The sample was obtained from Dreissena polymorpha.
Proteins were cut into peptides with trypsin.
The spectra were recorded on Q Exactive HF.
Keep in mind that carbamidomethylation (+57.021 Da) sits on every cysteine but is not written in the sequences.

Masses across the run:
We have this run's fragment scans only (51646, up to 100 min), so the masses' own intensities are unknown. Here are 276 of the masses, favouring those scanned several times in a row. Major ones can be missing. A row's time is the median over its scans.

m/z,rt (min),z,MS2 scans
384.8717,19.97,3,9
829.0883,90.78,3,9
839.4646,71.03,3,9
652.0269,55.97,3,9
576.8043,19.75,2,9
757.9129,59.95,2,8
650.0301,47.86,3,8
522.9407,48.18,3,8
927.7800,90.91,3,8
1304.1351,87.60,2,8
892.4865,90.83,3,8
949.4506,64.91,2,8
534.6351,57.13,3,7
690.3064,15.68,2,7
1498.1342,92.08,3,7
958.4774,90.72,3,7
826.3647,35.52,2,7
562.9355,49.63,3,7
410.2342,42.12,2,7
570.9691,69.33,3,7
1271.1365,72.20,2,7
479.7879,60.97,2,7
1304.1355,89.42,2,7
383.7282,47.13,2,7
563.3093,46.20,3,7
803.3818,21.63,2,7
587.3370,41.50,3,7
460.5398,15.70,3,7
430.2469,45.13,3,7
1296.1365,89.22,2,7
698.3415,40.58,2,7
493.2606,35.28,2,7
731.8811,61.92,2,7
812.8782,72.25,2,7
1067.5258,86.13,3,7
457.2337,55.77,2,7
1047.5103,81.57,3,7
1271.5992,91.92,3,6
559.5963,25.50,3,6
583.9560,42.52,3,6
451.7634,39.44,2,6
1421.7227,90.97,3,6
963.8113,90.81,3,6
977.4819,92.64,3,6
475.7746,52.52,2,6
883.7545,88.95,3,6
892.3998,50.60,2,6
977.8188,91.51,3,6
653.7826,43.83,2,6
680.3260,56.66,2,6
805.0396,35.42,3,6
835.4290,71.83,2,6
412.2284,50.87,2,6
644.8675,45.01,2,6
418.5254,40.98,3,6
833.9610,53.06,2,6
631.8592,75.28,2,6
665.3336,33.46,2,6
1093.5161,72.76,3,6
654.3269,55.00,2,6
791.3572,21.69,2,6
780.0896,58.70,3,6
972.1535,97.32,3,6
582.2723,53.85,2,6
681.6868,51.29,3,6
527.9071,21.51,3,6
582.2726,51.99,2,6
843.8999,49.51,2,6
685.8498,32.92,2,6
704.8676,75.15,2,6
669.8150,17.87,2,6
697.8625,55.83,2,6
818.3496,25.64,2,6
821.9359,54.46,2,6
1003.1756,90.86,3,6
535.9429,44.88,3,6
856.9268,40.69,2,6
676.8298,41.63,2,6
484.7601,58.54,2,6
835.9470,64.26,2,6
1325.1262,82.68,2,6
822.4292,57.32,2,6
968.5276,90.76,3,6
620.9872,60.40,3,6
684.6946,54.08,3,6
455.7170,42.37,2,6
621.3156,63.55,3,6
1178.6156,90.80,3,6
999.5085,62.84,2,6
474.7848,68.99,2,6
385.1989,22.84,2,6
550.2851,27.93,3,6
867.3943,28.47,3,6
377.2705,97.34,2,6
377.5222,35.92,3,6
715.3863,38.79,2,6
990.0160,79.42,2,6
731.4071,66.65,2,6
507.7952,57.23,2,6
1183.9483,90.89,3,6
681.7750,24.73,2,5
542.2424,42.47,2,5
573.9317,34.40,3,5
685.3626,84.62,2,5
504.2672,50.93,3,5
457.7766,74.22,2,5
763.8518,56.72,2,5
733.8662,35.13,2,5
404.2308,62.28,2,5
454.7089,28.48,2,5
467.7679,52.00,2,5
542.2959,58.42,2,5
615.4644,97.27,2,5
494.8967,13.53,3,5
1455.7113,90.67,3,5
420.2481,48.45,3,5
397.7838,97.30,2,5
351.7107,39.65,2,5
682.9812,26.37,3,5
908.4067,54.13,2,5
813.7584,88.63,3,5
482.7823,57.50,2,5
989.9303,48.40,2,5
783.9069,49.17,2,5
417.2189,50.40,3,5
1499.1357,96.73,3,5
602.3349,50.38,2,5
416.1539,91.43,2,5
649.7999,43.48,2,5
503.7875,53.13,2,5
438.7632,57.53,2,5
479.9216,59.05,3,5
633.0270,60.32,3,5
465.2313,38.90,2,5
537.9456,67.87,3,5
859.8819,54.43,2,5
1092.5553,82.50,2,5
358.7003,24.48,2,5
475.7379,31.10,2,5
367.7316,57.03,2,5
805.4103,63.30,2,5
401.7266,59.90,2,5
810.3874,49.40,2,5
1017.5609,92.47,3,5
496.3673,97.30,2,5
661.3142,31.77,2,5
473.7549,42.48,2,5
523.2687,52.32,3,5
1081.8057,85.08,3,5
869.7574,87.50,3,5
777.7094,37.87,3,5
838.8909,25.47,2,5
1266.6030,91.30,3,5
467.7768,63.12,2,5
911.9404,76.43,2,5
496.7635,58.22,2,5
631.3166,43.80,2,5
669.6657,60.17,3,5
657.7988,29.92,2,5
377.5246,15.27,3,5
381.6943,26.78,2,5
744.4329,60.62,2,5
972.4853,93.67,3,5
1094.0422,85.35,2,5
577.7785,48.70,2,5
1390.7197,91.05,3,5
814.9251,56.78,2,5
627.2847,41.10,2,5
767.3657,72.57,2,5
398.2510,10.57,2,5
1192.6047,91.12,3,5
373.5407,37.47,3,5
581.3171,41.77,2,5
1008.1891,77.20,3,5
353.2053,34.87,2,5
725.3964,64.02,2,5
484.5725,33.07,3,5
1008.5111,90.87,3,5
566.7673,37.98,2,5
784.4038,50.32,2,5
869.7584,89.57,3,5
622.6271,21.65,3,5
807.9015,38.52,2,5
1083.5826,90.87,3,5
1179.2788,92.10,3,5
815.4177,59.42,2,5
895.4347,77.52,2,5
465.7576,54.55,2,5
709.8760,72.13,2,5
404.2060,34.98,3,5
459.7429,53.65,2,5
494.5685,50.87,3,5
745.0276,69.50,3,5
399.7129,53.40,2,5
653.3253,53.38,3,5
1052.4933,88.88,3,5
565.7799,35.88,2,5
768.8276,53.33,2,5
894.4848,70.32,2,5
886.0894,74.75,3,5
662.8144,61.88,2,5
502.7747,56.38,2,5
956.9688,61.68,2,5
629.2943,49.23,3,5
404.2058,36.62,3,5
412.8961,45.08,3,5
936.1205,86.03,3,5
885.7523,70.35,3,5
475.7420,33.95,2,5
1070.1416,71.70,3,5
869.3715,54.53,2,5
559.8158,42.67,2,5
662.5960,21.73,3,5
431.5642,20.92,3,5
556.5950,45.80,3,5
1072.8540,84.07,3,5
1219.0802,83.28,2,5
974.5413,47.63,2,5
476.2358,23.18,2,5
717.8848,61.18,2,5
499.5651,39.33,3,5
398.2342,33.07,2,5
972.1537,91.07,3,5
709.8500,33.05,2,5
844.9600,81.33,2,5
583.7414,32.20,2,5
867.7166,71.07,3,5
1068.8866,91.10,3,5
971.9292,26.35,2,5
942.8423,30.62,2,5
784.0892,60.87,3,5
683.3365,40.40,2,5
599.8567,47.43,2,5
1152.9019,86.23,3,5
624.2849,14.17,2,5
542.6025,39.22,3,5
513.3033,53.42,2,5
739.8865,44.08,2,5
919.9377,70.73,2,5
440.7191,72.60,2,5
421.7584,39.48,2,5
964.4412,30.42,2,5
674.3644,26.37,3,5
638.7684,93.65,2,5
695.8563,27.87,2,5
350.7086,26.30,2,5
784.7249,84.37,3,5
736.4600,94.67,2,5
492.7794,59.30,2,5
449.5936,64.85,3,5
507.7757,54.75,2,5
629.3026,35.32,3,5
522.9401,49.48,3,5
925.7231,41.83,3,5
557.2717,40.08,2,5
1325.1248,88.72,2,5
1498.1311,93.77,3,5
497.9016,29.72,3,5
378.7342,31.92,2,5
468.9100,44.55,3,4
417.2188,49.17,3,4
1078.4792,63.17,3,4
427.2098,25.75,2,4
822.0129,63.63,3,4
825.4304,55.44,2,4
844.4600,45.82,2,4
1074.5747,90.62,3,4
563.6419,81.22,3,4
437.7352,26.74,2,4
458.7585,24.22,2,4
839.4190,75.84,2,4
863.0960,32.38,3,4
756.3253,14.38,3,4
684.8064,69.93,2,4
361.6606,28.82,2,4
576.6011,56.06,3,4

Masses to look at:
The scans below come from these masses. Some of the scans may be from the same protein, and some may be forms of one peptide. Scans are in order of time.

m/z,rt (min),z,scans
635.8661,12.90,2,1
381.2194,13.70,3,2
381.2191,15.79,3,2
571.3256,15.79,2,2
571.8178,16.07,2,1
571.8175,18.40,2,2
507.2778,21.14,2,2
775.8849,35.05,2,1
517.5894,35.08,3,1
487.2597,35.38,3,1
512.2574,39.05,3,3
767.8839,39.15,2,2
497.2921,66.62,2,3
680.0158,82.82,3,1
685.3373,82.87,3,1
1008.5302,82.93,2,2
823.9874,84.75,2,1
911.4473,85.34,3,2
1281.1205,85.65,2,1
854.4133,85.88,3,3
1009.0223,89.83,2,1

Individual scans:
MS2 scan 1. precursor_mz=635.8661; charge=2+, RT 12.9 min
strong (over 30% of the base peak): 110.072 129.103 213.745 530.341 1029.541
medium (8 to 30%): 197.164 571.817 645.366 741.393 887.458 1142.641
Plausible peptides: {"KLAAQNN(deam)GIGRK": "probable, 90%"}
Peak labels: 530.341 -> y5, 129.103 -> y1-H2O, 1029.541 -> y10, 571.817 -> y11++, 741.393 -> b7, 887.458 -> y8, 645.366 -> y6, 1142.641 -> y11

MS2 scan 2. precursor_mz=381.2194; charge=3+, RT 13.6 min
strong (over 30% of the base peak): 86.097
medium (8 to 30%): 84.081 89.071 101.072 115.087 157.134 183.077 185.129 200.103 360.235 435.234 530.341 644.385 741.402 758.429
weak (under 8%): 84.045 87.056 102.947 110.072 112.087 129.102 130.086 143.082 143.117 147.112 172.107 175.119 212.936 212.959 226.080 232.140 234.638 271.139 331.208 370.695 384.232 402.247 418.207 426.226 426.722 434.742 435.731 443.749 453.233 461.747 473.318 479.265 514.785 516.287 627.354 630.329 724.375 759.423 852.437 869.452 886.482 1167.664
Plausible peptides: {"LAAQNNGIGRK": "secure, 99%"}
Peak labels: 86.097 -> imm(L/I), 157.134 -> a2, 758.429 -> y7, 360.235 -> y3, 530.341 -> y5, 185.129 -> b2, 101.072 -> imm(Q), 200.103 -> int(AQ), 115.087 -> int(AA-CO), 84.081 -> imm(K-NH3), 435.234 -> y8-NH3++, 644.385 -> y6, 741.402 -> y7-NH3, 143.082 -> int(AA), 479.265 -> y9++, 129.102 -> y1-H2O, 84.045 -> imm(Q-NH3), 87.056 -> imm(N), 473.318 -> y4, 130.086 -> y1-NH3, 869.452 -> y8-NH3, 147.112 -> y1, 514.785 -> y10++, 443.749 -> y8++, 271.139 -> int(AAQ), 627.354 -> y6-NH3, 886.482 -> y8, 172.107 -> y3-NH3++, 112.087 -> imm(R-NH3)

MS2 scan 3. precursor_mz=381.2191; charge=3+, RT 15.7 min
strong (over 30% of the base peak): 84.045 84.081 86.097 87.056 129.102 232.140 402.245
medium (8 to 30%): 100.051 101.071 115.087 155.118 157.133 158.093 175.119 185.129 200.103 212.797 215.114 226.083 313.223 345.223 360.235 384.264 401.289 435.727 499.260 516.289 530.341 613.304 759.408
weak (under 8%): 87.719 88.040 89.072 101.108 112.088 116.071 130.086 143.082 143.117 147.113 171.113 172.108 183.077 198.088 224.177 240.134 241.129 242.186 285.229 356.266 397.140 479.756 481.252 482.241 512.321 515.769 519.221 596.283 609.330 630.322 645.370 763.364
Plausible peptides: {"KLAAQNNGIGR": "secure, 99%"}
Peak labels: 86.097 -> imm(L/I), 232.140 -> y2, 84.081 -> imm(K-NH3), 402.245 -> y4, 84.045 -> imm(Q-NH3), 87.056 -> imm(N), 101.071 -> imm(Q), 157.133 -> int(LA-CO), 384.264 -> b4, 175.119 -> y1, 115.087 -> int(AA-CO), 345.223 -> y3, 185.129 -> int(LA), 215.114 -> y2-NH3, 516.289 -> y5, 158.093 -> y1-NH3, 313.223 -> b3, 613.304 -> y6-NH3, 499.260 -> y5-NH3, 200.103 -> int(AQ), 172.108 -> int(AQ-CO), 356.266 -> a4, 609.330 -> b6-NH3, 242.186 -> b2, 143.082 -> int(AA), 224.177 -> b2-H2O, 512.321 -> b5, 112.088 -> imm(R-NH3), 143.117 -> int(GI-CO), 285.229 -> a3, 101.108 -> a1, 171.113 -> int(GI)

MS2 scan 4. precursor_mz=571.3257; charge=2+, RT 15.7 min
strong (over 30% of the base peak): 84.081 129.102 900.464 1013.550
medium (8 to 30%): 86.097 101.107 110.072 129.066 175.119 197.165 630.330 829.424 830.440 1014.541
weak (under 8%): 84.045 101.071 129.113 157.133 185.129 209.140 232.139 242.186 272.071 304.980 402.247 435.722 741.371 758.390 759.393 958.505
The same neutral mass as scan 3, at another charge and at about the same time. The peaks in common include that scan's b2, y1, y2 and y4.
Plausible peptides: {"KLAAQNNGIGR": "secure, 99%"}
Peak labels: 900.464 -> y9, 84.081 -> imm(K-NH3), 1013.550 -> y10, 829.424 -> y8, 86.097 -> imm(L/I), 630.330 -> y6, 101.107 -> a1, 175.119 -> y1, 129.113 -> imm(R), 758.390 -> y7, 84.045 -> imm(Q-NH3), 185.129 -> int(LA), 242.186 -> b2, 402.247 -> y4, 101.071 -> imm(Q), 741.371 -> y7-NH3, 157.133 -> int(LA-CO), 232.139 -> y2

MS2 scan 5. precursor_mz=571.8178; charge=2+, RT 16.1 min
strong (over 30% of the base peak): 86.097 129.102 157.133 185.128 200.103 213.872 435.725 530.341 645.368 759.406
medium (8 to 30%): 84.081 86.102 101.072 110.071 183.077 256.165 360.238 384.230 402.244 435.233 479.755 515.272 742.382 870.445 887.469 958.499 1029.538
Relative to scan 2, the neutral mass is about 0.98 Da heavier. Shared peaks include scan 2's b2, y3 and y5. Shifted by that mass, divided by the ion's charge: scan 2's y6 to 645.368, y7 to 759.406, y8 to 887.469, y9++ to 479.755, y10++ to 515.272.
Plausible peptides: {"LAAQNN(deam)GIGRK": "secure, 99%"}
Peak labels: 530.341 -> y5, 185.128 -> b2, 86.097 -> imm(L/I), 759.406 -> y7, 157.133 -> a2, 645.368 -> y6, 129.102 -> y1-H2O, 200.103 -> int(AQ), 435.725 -> y8-NH3++, 887.469 -> y8, 479.755 -> y9++, 958.499 -> y9, 84.081 -> imm(K-NH3), 515.272 -> y10++, 742.382 -> y7-NH3, 256.165 -> b3, 101.072 -> imm(Q), 870.445 -> y8-NH3, 1029.538 -> y10, 384.230 -> b4, 360.238 -> y3

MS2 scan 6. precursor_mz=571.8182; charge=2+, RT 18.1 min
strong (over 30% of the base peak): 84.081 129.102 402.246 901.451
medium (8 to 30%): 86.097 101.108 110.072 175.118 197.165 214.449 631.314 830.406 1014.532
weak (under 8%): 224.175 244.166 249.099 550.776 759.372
Against scan 4, the neutral mass is about 0.99 Da heavier. The peaks in common include scan 4's y1 and y4. Shifted by that mass: scan 4's y6 to 631.314, y7 to 759.372, y8 to 830.406, y9 to 901.451, y10 to 1014.532.
Plausible peptides: {"KLAAQNN(deam)GIGR": "probable, 95%"}
Peak labels: 84.081 -> imm(K-NH3), 901.451 -> y9, 402.246 -> y4, 830.406 -> y8, 1014.532 -> y10, 175.118 -> y1, 101.108 -> a1, 86.097 -> imm(L/I), 631.314 -> y6, 759.372 -> y7, 224.175 -> b2-H2O

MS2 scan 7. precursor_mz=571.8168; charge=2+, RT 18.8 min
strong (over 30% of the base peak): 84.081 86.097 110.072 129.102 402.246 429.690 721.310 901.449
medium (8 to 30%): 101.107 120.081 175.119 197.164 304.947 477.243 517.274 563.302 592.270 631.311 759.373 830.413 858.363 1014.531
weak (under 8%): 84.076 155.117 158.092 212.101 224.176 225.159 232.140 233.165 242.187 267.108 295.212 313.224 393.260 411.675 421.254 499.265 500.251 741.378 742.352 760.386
The same precursor as scan 6. The peaks in common include scan 6's y1, y4, y6, y7, y8, y9 and y10.
Plausible peptides: {"KLAAQNN(deam)GIGR": "secure, 99%"}
Peak labels: 84.081 -> imm(K-NH3), 901.449 -> y9, 402.246 -> y4, 86.097 -> imm(L/I), 830.413 -> y8, 1014.531 -> y10, 517.274 -> y5, 759.373 -> y7, 175.119 -> y1, 631.311 -> y6, 563.302 -> precursor-NH3++, 101.107 -> a1, 224.176 -> b2-H2O, 313.224 -> b3, 158.092 -> y1-NH3, 242.187 -> b2, 232.140 -> y2, 742.352 -> y7-NH3, 295.212 -> b3-H2O, 500.251 -> y5-NH3, 225.159 -> b2-NH3

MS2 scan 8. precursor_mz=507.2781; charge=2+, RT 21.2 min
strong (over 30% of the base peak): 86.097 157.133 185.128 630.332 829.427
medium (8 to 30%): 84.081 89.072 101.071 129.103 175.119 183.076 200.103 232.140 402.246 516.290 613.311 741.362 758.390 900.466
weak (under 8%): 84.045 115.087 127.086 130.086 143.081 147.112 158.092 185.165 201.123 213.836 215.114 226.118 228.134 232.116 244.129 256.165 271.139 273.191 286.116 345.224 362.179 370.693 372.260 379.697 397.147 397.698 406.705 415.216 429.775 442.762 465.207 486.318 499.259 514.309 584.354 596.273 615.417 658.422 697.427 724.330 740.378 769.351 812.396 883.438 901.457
Compared with scan 3, the neutral mass is about 128.09 Da lighter. Recurring here: that scan's y1, y2, y3, y4 and y5. Shifted by that mass: that scan's b3 to 185.128 (b2 here), b4 to 256.165 (b3 here).
Plausible peptides: {"LAAQNNGIGR": "secure, 99%"}
Peak labels: 86.097 -> imm(L/I), 185.128 -> b2, 630.332 -> y6, 157.133 -> a2, 829.427 -> y8, 232.140 -> y2, 758.390 -> y7, 900.466 -> y9, 402.246 -> y4, 741.362 -> y7-NH3, 200.103 -> int(AQ), 516.290 -> y5, 101.071 -> imm(Q), 175.119 -> y1, 613.311 -> y6-NH3, 143.081 -> int(AA), 256.165 -> b3, 812.396 -> y8-NH3, 406.705 -> y8-NH3++, 345.224 -> y3, 84.045 -> imm(Q-NH3), 115.087 -> int(AA-CO), 286.116 -> int(NNG), 883.438 -> y9-NH3, 499.259 -> y5-NH3, 215.114 -> y2-NH3, 271.139 -> int(AAQ), 379.697 -> y7++, 158.092 -> y1-NH3, 228.134 -> int(GIG), 415.216 -> y8++

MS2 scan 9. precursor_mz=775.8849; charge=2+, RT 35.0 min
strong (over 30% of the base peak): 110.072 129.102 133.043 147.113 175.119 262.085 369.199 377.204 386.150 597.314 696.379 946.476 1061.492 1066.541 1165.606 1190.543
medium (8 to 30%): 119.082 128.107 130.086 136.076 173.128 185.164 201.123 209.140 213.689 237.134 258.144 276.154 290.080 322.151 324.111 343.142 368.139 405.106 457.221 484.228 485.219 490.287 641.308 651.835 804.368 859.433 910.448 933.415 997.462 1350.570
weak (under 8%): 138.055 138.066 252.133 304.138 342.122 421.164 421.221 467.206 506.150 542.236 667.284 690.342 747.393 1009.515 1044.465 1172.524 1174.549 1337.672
Plausible peptides: {"M(ox)THVGVYEQITEK": "probable, 90%"}
Peak labels: 1066.541 -> y9, 110.072 -> imm(H), 1061.492 -> b9, 377.204 -> y3, 386.150 -> b3, 1165.606 -> y10, 147.113 -> y1, 129.102 -> y1-H2O, 485.219 -> b4, 322.151 -> b3-CH4SO, 910.448 -> y7, 457.221 -> a4, 237.134 -> int(HV), 258.144 -> y2-H2O, 651.835 -> y11++, 209.140 -> int(HV-CO), 130.086 -> y1-NH3, 933.415 -> b8, 368.139 -> b3-H2O, 490.287 -> y4, 804.368 -> b7, 136.076 -> imm(Y), 276.154 -> y2, 641.308 -> b6, 747.393 -> y6, 467.206 -> b8++, 421.221 -> b4-CH4SO, 1174.549 -> b10, 1009.515 -> y8, 1044.465 -> b9-NH3, 542.236 -> b5

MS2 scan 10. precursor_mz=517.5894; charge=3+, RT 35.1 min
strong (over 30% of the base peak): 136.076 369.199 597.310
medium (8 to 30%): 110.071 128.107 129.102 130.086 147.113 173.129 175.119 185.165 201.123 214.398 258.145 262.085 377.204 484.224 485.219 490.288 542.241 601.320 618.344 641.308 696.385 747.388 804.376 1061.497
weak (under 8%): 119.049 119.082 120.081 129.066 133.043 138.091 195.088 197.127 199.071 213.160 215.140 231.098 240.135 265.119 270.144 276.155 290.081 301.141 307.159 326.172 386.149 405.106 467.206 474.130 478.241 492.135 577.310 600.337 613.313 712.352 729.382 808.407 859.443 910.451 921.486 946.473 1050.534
The same neutral mass as scan 9, in a different charge state and at about the same time. The peaks in common include that scan's b7, b8++, y1, y2, y3, y4, y6 and y7.
Plausible peptides: {"M(ox)THVGVYEQITEK": "secure, 99%"}
Peak labels: 136.076 -> imm(Y), 377.204 -> y3, 110.071 -> imm(H), 641.308 -> b6, 129.102 -> y1-H2O, 147.113 -> y1, 542.241 -> b5, 490.288 -> y4, 485.219 -> b4, 747.388 -> y6, 804.376 -> b7, 601.320 -> y5-NH3, 618.344 -> y5, 130.086 -> y1-NH3, 258.145 -> y2-H2O, 276.155 -> y2, 729.382 -> y6-H2O, 386.149 -> b3, 600.337 -> y5-H2O, 197.127 -> int(IT-H2O), 613.313 -> a6, 910.451 -> y7, 577.310 -> b6-CH4SO, 231.098 -> int(TE), 467.206 -> b8++, 215.140 -> int(IT), 478.241 -> b5-CH4SO

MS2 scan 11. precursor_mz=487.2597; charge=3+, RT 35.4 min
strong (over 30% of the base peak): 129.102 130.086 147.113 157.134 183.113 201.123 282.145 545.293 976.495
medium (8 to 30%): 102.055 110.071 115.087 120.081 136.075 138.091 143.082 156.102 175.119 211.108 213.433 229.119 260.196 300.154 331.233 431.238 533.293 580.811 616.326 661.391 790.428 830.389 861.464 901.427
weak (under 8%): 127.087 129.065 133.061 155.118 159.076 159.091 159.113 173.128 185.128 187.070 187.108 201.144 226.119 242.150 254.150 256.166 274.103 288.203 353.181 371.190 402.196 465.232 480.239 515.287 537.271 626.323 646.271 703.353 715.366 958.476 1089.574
Plausible peptides: {"EVAAIDAEKSDALK": "secure, 99%"}
Peak labels: 201.123 -> a2, 129.102 -> y1-H2O, 976.495 -> y9, 147.113 -> y1, 157.134 -> int(AI-CO), 282.145 -> b3-H2O, 545.293 -> y10++, 130.086 -> y1-NH3, 580.811 -> y11++, 861.464 -> y8, 229.119 -> b2, 115.087 -> int(AA-CO), 533.293 -> y5, 431.238 -> y8++, 661.391 -> y6, 143.082 -> int(AA), 790.428 -> y7, 616.326 -> y12++, 260.196 -> y2, 300.154 -> b3, 102.055 -> a1, 211.108 -> b2-H2O, 331.233 -> y3, 159.076 -> int(DA-CO), 353.181 -> b4-H2O, 371.190 -> b4, 958.476 -> y9-H2O, 185.128 -> int(AI), 515.287 -> y5-H2O, 1089.574 -> y10, 242.150 -> int(VAA), 274.103 -> int(SDA), 480.239 -> y9-NH3++, 402.196 -> int(KSDA), 256.166 -> int(AAI), 187.070 -> int(DA)

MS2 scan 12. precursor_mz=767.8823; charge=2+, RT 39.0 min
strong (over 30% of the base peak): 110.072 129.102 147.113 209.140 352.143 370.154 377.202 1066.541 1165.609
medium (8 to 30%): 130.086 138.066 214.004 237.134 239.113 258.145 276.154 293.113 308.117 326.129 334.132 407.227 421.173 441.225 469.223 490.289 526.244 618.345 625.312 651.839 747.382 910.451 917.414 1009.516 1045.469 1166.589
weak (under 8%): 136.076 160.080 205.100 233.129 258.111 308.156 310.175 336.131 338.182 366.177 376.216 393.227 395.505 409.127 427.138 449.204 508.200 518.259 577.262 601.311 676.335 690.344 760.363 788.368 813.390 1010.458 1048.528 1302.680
Against scan 10, this peptide measures about 16.00 Da lighter. The peaks in common include scan 10's y1, y2, y3, y4, y5, y6 and y7. Shifted by that mass: scan 10's b3 to 370.154, b4 to 469.223, b5 to 526.244, b6 to 625.312, b7 to 788.368.
Plausible peptides: {"MTHVGVYEQITEK": "secure, 99%"}
Peak labels: 370.154 -> b3, 110.072 -> imm(H), 1066.541 -> y9, 209.140 -> int(HV-CO), 352.143 -> b3-H2O, 1165.609 -> y10, 129.102 -> y1-H2O, 377.202 -> y3, 147.113 -> y1, 237.134 -> int(HV), 910.451 -> y7, 651.839 -> y11++, 130.086 -> y1-NH3, 469.223 -> b4, 490.289 -> y4, 258.145 -> y2-H2O, 1045.469 -> b9, 239.113 -> int(TH), 421.173 -> int(YEQ), 625.312 -> b6, 441.225 -> a4, 526.244 -> b5, 276.154 -> y2, 917.414 -> b8, 618.345 -> y5, 747.382 -> y6, 293.113 -> int(YE), 1009.516 -> y8, 136.076 -> imm(Y), 338.182 -> int(THV), 205.100 -> a2, 393.227 -> int(HVGV), 601.311 -> y5-NH3, 1048.528 -> y9-H2O, 258.111 -> int(EQ), 449.204 -> int(GVYE), 1302.680 -> y11, 788.368 -> b7

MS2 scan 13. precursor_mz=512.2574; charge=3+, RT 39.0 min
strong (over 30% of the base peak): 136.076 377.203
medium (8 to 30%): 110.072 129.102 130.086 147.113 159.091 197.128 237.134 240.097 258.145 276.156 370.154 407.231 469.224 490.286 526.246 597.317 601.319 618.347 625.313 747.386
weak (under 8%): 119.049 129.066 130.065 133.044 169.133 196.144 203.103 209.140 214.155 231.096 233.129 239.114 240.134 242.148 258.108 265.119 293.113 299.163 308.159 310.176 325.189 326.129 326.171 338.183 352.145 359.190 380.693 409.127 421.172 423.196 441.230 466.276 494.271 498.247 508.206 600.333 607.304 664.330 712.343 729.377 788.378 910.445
The same neutral mass as scan 12, at another charge and at about the same time. Recurring here: that scan's b7, y1, y2, y3, y4, y5, y6 and y7.
Plausible peptides: {"MTHVGVYEQITEK": "secure, 99%"}
Peak labels: 136.076 -> imm(Y), 377.203 -> y3, 147.113 -> y1, 370.154 -> b3, 625.313 -> b6, 526.246 -> b5, 110.072 -> imm(H), 601.319 -> y5-NH3, 129.102 -> y1-H2O, 130.086 -> y1-NH3, 490.286 -> y4, 258.145 -> y2-H2O, 618.347 -> y5, 747.386 -> y6, 276.156 -> y2, 469.224 -> b4, 240.097 -> int(EQ-H2O), 237.134 -> y4-NH3++, 597.317 -> a6, 258.108 -> int(EQ), 788.378 -> b7, 239.114 -> int(TH), 729.377 -> y6-H2O, 265.119 -> int(YE-CO), 607.304 -> b6-H2O, 600.333 -> y5-H2O, 338.183 -> int(THV), 293.113 -> int(YE), 352.145 -> b3-H2O, 910.445 -> y7, 421.172 -> int(YEQ), 231.096 -> int(TE), 203.103 -> int(TE-CO), 441.230 -> a4, 359.190 -> y3-H2O, 498.247 -> a5, 214.155 -> int(QI-CO), 242.148 -> int(QI)

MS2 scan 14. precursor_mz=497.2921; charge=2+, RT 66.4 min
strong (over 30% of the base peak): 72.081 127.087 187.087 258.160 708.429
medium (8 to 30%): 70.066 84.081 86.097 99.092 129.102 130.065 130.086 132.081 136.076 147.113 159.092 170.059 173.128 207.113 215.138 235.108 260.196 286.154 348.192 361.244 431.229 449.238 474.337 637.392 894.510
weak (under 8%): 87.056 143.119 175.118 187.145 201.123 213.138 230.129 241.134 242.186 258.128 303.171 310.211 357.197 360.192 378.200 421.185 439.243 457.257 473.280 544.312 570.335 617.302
Plausible peptides: {"VWAYLTIK": "secure, 99%"}
Peak labels: 72.081 -> imm(V), 708.429 -> y6, 258.160 -> a2, 86.097 -> imm(L/I), 159.092 -> imm(W), 361.244 -> y3, 136.076 -> imm(Y), 286.154 -> b2, 235.108 -> int(AY), 147.113 -> y1, 894.510 -> y7, 637.392 -> y5, 449.238 -> int(AYLT), 260.196 -> y2, 348.192 -> int(AYL), 215.138 -> int(LT), 129.102 -> y1-H2O, 207.113 -> int(AY-CO), 130.086 -> y1-NH3, 84.081 -> imm(K-NH3), 439.243 -> y7-NH3++, 360.192 -> int(YLT-H2O), 378.200 -> int(YLT), 421.185 -> int(WAY), 187.145 -> int(LT-CO), 242.186 -> y2-H2O, 357.197 -> b3

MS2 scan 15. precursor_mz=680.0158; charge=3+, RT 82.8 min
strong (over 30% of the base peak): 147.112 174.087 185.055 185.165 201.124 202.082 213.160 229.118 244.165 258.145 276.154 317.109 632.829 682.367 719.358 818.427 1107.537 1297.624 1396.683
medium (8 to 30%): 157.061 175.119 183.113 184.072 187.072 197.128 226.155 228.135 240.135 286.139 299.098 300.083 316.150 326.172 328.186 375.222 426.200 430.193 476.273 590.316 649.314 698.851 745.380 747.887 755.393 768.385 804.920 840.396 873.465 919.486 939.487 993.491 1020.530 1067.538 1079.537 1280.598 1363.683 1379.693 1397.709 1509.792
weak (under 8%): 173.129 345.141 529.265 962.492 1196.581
Plausible peptides: {"NSDIVIVTENIVENTVEK with a sodium ion in place of a proton (+21.982 Da) (unlocalised)": "probable, 90%"}
Peak labels: 202.082 -> b2, 818.427 -> y7, 317.109 -> b3, 185.165 -> int(IV-CO), 213.160 -> int(IV), 147.112 -> y1, 174.087 -> a2, 201.124 -> int(VT), 258.145 -> y2-H2O, 1297.624 -> y11, 719.358 -> y6, 229.118 -> int(DI), 1107.537 -> b10, 185.055 -> b2-NH3, 276.154 -> y2, 1396.683 -> y12, 328.186 -> int(DIV), 755.393 -> y13++, 590.316 -> y5, 698.851 -> y12++, 299.098 -> b3-H2O, 804.920 -> y14++, 300.083 -> b3-NH3, 430.193 -> b4, 184.072 -> b2-H2O, 649.314 -> y11++, 375.222 -> y3, 1509.792 -> y13, 183.113 -> int(VT-H2O), 228.135 -> int(NI), 1079.537 -> a10, 476.273 -> y4, 993.491 -> b9, 316.150 -> int(SDI), 1379.693 -> y12-NH3, 1280.598 -> y11-NH3, 1196.581 -> y10, 173.129 -> int(VT-CO), 345.141 -> int(ENT), 529.265 -> b5, 962.492 -> y17++

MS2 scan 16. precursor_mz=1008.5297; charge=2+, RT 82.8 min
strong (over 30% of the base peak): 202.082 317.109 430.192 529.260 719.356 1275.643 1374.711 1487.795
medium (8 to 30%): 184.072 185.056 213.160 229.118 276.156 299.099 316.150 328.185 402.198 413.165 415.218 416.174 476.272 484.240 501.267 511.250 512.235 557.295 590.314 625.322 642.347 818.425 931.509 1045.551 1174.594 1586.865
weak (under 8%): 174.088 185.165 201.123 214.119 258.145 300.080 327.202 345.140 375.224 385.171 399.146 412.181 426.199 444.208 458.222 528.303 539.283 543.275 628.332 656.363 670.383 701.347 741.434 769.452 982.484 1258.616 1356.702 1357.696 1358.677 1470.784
Compared with scan 15, this peptide measures about 21.98 Da lighter. Shared peaks include scan 15's b4, b5, y2, y3, y4, y5, y6 and y7. Shifted by that mass: scan 15's y10 to 1174.594, y11 to 1275.643, y12 to 1374.711, y13 to 1487.795.
Plausible peptides: {"NSDIVIVTENIVENTVEK": "secure, 99%"}
Peak labels: 317.109 -> b3, 202.082 -> b2, 430.192 -> b4, 1275.643 -> y11, 1374.711 -> y12, 529.260 -> b5, 1487.795 -> y13, 719.356 -> y6, 818.425 -> y7, 590.314 -> y5, 1586.865 -> y14, 1045.551 -> y9, 642.347 -> b6, 402.198 -> a4, 1174.594 -> y10, 512.235 -> b5-NH3, 299.099 -> b3-H2O, 213.160 -> int(IV), 185.056 -> b2-NH3, 511.250 -> b5-H2O, 413.165 -> b4-NH3, 316.150 -> int(SDI), 476.272 -> y4, 501.267 -> a5, 415.218 -> int(SDIV), 184.072 -> b2-H2O, 229.118 -> int(DI), 276.156 -> y2, 625.322 -> b6-NH3, 328.185 -> int(DIV), 931.509 -> y8, 201.123 -> int(VT), 258.145 -> y2-H2O, 444.208 -> int(VTEN), 1258.616 -> y11-NH3, 185.165 -> int(IV-CO), 345.140 -> int(TEN), 375.224 -> y3, 412.181 -> b4-H2O, 458.222 -> int(TENI), 300.080 -> b3-NH3, 327.202 -> int(NIV), 701.347 -> y6-H2O, 1356.702 -> y12-H2O, 174.088 -> a2

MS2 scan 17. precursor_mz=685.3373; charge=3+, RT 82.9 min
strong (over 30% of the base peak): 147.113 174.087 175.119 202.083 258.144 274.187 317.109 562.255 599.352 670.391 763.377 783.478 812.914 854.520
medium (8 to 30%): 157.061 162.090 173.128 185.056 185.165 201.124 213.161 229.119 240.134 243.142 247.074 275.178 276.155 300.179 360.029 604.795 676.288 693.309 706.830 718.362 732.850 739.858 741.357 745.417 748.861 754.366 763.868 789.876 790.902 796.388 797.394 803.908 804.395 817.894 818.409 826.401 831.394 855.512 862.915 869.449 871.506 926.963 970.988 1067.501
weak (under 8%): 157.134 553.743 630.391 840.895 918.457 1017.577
Plausible peptides: {"NSDIVIVTENIVENTVEK + a calcium ion in place of two protons (+37.947 Da) (site open)": "uncertain, 40%"}
Peak labels: 202.083 -> b2, 812.914 -> y14++, 763.377 -> y13++, 174.087 -> a2, 258.144 -> y2-H2O, 317.109 -> b3, 147.113 -> y1, 869.449 -> y15++, 926.963 -> y16++, 185.056 -> b2-NH3, 706.830 -> y12++, 754.366 -> y13-H2O++, 803.908 -> y14-H2O++, 804.395 -> y14-NH3++, 276.155 -> y2, 918.457 -> y16-NH3++

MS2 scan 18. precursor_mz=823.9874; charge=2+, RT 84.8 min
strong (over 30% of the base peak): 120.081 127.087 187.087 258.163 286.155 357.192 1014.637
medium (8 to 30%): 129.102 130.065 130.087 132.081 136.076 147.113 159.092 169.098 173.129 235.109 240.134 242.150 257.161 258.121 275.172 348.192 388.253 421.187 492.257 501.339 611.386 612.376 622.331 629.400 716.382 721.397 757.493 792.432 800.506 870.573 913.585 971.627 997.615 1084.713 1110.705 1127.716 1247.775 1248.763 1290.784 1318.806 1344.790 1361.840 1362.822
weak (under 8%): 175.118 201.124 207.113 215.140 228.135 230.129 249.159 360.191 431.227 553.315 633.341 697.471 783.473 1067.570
Against scan 14, the neutral mass is about 653.39 Da heavier. Shared peaks include scan 14's b2, b3 and y1. Moved by the same mass: scan 14's y2 to 913.585 (y7 here), y3 to 1014.637 (y8 here), y5 to 1290.784 (y10 here).
Plausible peptides: {"VWAYLTIK(carb)QLLQK": "probable, 90%"}
Peak labels: 286.155 -> b2, 357.192 -> b3, 258.163 -> a2, 1014.637 -> y8, 159.092 -> imm(W), 421.187 -> int(WAY), 136.076 -> imm(Y), 501.339 -> y4, 129.102 -> y1-H2O, 388.253 -> y3, 147.113 -> y1, 629.400 -> y5, 800.506 -> y6, 997.615 -> y8-NH3, 1127.716 -> y9, 235.109 -> int(AY), 275.172 -> y2, 1344.790 -> y11-NH3, 1290.784 -> y10, 130.087 -> y1-NH3, 913.585 -> y7, 257.161 -> y2-H2O, 242.150 -> int(QL), 612.376 -> y5-NH3, 348.192 -> int(AYL), 716.382 -> b6-H2O, 207.113 -> int(AY-CO), 215.140 -> int(LT), 783.473 -> y6-NH3, 633.341 -> b5

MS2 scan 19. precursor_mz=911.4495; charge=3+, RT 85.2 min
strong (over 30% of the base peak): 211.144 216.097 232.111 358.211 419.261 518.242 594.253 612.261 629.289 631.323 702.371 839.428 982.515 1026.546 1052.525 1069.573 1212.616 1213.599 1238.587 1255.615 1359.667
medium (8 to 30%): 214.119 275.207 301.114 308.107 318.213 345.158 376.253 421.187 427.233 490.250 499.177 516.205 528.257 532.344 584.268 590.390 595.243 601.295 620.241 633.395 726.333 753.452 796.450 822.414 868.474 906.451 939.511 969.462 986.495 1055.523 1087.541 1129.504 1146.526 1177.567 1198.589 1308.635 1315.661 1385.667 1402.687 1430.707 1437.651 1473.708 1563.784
Plausible peptides: {"TNEGNIPIFCLAFGESADYTLTK(carb)K": "probable, 90%"}
Peak labels: 629.289 -> b6, 612.261 -> b6-NH3, 1255.615 -> y11, 358.211 -> int(PIF), 419.261 -> y3, 211.144 -> int(IP), 1238.587 -> y11-NH3, 216.097 -> b2, 982.515 -> y8, 631.323 -> int(PIFCL), 839.428 -> b8, 518.242 -> int(PIFC), 1052.525 -> y18++, 1402.687 -> y12, 499.177 -> b5-NH3, 532.344 -> y4, 1385.667 -> y12-NH3, 345.158 -> int(CLA), 516.205 -> b5, 301.114 -> int(NEG), 421.187 -> int(IFC), 308.107 -> int(FC), 601.295 -> a6, 1146.526 -> b10, 318.213 -> y2, 986.495 -> b9, 969.462 -> b9-NH3, 1473.708 -> y13, 796.450 -> y6, 1198.589 -> y10, 726.333 -> b7, 633.395 -> y5, 1129.504 -> b10-NH3

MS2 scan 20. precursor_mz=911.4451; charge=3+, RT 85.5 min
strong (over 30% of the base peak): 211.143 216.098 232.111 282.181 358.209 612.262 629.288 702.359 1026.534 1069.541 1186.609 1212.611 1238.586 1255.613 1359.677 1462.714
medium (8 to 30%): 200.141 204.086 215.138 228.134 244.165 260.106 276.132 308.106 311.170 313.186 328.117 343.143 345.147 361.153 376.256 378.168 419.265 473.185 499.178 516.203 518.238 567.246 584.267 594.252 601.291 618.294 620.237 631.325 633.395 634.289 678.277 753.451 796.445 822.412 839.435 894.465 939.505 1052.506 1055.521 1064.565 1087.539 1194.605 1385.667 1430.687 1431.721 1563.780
Same neutral mass and time as scan 19, whose b5, b6, b8, y3, y5, y6, y11 and y18++ are here too. So this is probably the same peptide, though this scan can't settle it alone.
Plausible peptides: no reliable match

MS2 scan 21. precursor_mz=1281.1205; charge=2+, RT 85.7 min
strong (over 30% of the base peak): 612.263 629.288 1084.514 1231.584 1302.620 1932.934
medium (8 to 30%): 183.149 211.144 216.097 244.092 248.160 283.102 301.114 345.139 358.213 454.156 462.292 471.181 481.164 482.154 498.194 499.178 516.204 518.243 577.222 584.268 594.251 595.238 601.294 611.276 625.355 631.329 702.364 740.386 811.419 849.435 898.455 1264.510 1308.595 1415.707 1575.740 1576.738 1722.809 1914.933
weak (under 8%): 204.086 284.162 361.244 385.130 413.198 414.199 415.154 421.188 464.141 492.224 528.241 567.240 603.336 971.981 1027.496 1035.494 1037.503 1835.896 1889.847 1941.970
Relative to scan 19, this peptide measures about 171.10 Da lighter. The peaks in common include scan 19's b2, b5 and b6. Shifted by that mass: scan 19's y3 to 248.160 (y2 here), y4 to 361.244 (y3 here), y5 to 462.292 (y4 here), y6 to 625.355 (y5 here), y8 to 811.419 (y7 here).
Plausible peptides: {"TNEGNIPIFCLAFGESADYTLTK": "secure, 99%"}
Peak labels: 1932.934 -> y17, 1084.514 -> y10, 629.288 -> b6, 1231.584 -> y11, 1302.620 -> y12, 612.263 -> b6-NH3, 1722.809 -> y15, 516.204 -> b5, 499.178 -> b5-NH3, 898.455 -> y8, 625.355 -> y5, 1576.738 -> y14 isotope, 702.364 -> int(PIFCLA), 1575.740 -> y14, 301.114 -> int(NEG), 601.294 -> a6, 216.097 -> b2, 1415.707 -> y13, 462.292 -> y4, 345.139 -> b3, 611.276 -> b6-H2O, 518.243 -> int(PIFC), 631.329 -> int(PIFCL), 498.194 -> b5-H2O, 248.160 -> y2, 811.419 -> y7, 183.149 -> int(IP-CO), 740.386 -> y6, 211.144 -> int(IP), 283.102 -> int(NEG-H2O), 1914.933 -> y17-H2O, 358.213 -> int(PIF), 244.092 -> int(NE), 1027.496 -> y9, 414.199 -> int(EGNI), 361.244 -> y3, 1835.896 -> y16, 492.224 -> int(FCLA), 415.154 -> int(NEGN), 385.130 -> b4-NH3, 421.188 -> int(IFC)

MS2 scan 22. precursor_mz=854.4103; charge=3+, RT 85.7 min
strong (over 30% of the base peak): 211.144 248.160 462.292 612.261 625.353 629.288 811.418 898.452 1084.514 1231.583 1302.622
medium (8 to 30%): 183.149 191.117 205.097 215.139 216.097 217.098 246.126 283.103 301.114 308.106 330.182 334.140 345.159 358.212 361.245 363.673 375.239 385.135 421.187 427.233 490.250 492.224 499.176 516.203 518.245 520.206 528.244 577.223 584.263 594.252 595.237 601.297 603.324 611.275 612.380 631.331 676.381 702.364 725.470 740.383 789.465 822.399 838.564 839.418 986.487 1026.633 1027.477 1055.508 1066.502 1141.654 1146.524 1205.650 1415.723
Same neutral mass as scan 21, at another charge and at about the same time. Recurring here: that scan's y4, y5, y6, y7, y8, y10, y11 and y12.
Plausible peptides: {"TNEGNIPIFCLAFGESADYTLTK": "secure, 99%"}
Peak labels: 1084.514 -> y10, 629.288 -> b6, 1231.583 -> y11, 898.452 -> y8, 612.261 -> b6-NH3, 1302.622 -> y12, 625.353 -> y5, 248.160 -> y2, 811.418 -> y7, 462.292 -> y4, 211.144 -> int(IP), 702.364 -> int(PIFCLA), 183.149 -> int(IP-CO), 740.383 -> y6, 518.245 -> int(PIFC), 839.418 -> b8, 345.159 -> int(CLA), 361.245 -> y3, 216.097 -> b2, 499.176 -> b5-NH3, 308.106 -> int(FC), 358.212 -> int(PIF), 516.203 -> b5, 1146.524 -> b10, 631.331 -> int(PIFCL), 492.224 -> int(FCLA), 822.399 -> b8-NH3, 601.297 -> a6, 986.487 -> b9, 421.187 -> int(IFC), 611.275 -> b6-H2O, 301.114 -> int(NEG), 334.140 -> int(FGE), 385.135 -> b4-NH3, 283.103 -> int(NEG-H2O), 215.139 -> int(TL), 1066.502 -> y10-H2O, 205.097 -> int(FG)

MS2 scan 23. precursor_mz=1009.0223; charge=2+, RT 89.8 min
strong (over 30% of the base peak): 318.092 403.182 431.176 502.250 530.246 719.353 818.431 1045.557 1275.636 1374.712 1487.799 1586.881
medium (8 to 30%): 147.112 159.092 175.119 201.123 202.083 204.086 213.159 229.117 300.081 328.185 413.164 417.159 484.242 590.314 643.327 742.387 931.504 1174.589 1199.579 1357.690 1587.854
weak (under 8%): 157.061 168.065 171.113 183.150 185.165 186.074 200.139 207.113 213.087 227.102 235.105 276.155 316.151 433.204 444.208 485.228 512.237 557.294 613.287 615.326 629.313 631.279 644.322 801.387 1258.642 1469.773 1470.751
Against scan 16, this peptide measures about 0.99 Da heavier. The peaks in common include that scan's y7, y8, y9, y10, y11, y12, y13 and y14. Shifted by that mass: that scan's b3 to 318.092, b4 to 431.176, b5 to 530.246, b6 to 643.327.
Plausible peptides: {"N(deam)SDIVIVTENIVENTVEK": "probable, 85%"}
Peak labels: 1275.636 -> y11, 318.092 -> b3, 1374.712 -> y12, 530.246 -> b5, 431.176 -> b4, 1487.799 -> y13, 403.182 -> a4, 502.250 -> a5, 719.353 -> y6, 818.431 -> y7, 1586.881 -> y14, 1045.557 -> y9, 201.123 -> int(VT), 590.314 -> y5, 643.327 -> b6, 1174.589 -> y10, 300.081 -> b3-H2O, 328.185 -> int(DIV), 229.117 -> int(DI), 213.159 -> int(IV), 147.112 -> y1, 1357.690 -> y12-NH3, 931.504 -> y8, 413.164 -> b4-H2O, 742.387 -> b7, 1470.751 -> y13-NH3, 276.155 -> y2, 512.237 -> b5-H2O, 444.208 -> int(VTEN), 801.387 -> y7-NH3, 185.165 -> int(IV-CO), 1469.773 -> y13-H2O, 629.313 -> y11-H2O++, 316.151 -> int(SDI)

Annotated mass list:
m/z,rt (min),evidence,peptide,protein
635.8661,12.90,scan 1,KLAAQNN(deam)GIGRK,Uncharacterized protein (A0A9D4JPL9)
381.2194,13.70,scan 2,LAAQNNGIGRK,Uncharacterized protein (A0A9D4JPL9)
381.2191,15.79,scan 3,KLAAQNNGIGR,Uncharacterized protein (A0A9D4JPL9)
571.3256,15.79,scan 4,KLAAQNNGIGR,Uncharacterized protein (A0A9D4JPL9)
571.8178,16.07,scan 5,LAAQNN(deam)GIGRK,Uncharacterized protein (A0A9D4JPL9)
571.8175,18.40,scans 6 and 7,KLAAQNN(deam)GIGR,Uncharacterized protein (A0A9D4JPL9)
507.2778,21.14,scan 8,LAAQNNGIGR,Uncharacterized protein (A0A9D4JPL9)
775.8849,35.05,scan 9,M(ox)THVGVYEQITEK,Uncharacterized protein (A0A9D4JPL9)
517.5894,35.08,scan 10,M(ox)THVGVYEQITEK,Uncharacterized protein (A0A9D4JPL9)
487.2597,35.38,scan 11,EVAAIDAEKSDALK,Uncharacterized protein (A0A9D4JPL9)
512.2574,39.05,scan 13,MTHVGVYEQITEK,Uncharacterized protein (A0A9D4JPL9)
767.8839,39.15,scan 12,MTHVGVYEQITEK,Uncharacterized protein (A0A9D4JPL9)
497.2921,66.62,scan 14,VWAYLTIK,Uncharacterized protein (A0A9D4JPL9)
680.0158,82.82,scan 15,"NSDIVIVTENIVENTVEK plus a sodium ion in place of a proton (+21.982 Da), site not determined",Uncharacterized protein (A0A9D4JPL9)
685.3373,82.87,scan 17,"NSDIVIVTENIVENTVEK and a calcium ion in place of two protons (+37.947 Da), position not fixed by the fragments (only a guess)","Uncharacterized protein (A0A9D4JPL9), if the peptide is right"
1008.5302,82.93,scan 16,NSDIVIVTENIVENTVEK,Uncharacterized protein (A0A9D4JPL9)
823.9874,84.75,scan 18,VWAYLTIK(carb)QLLQK,Uncharacterized protein (A0A9D4JPL9)
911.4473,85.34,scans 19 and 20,TNEGNIPIFCLAFGESADYTLTK(carb)K,Uncharacterized protein (A0A9D4JPL9)
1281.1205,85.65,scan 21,TNEGNIPIFCLAFGESADYTLTK,Uncharacterized protein (A0A9D4JPL9)
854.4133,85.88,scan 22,TNEGNIPIFCLAFGESADYTLTK,Uncharacterized protein (A0A9D4JPL9)
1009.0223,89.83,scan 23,N(deam)SDIVIVTENIVENTVEK,Uncharacterized protein (A0A9D4JPL9)

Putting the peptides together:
- Scans 1, 2, 3, 4, 5, 6, 7, 8, 9, 10, 11, 12, 13, 14, 15, 16, 18, 19, 21, 22 and 23: 11 peptides of Uncharacterized protein (DPMN_117771, A0A9D4JPL9). These scans cover residues 403-437 and 520-577 of its 884 residues. Scan 17 may belong here too.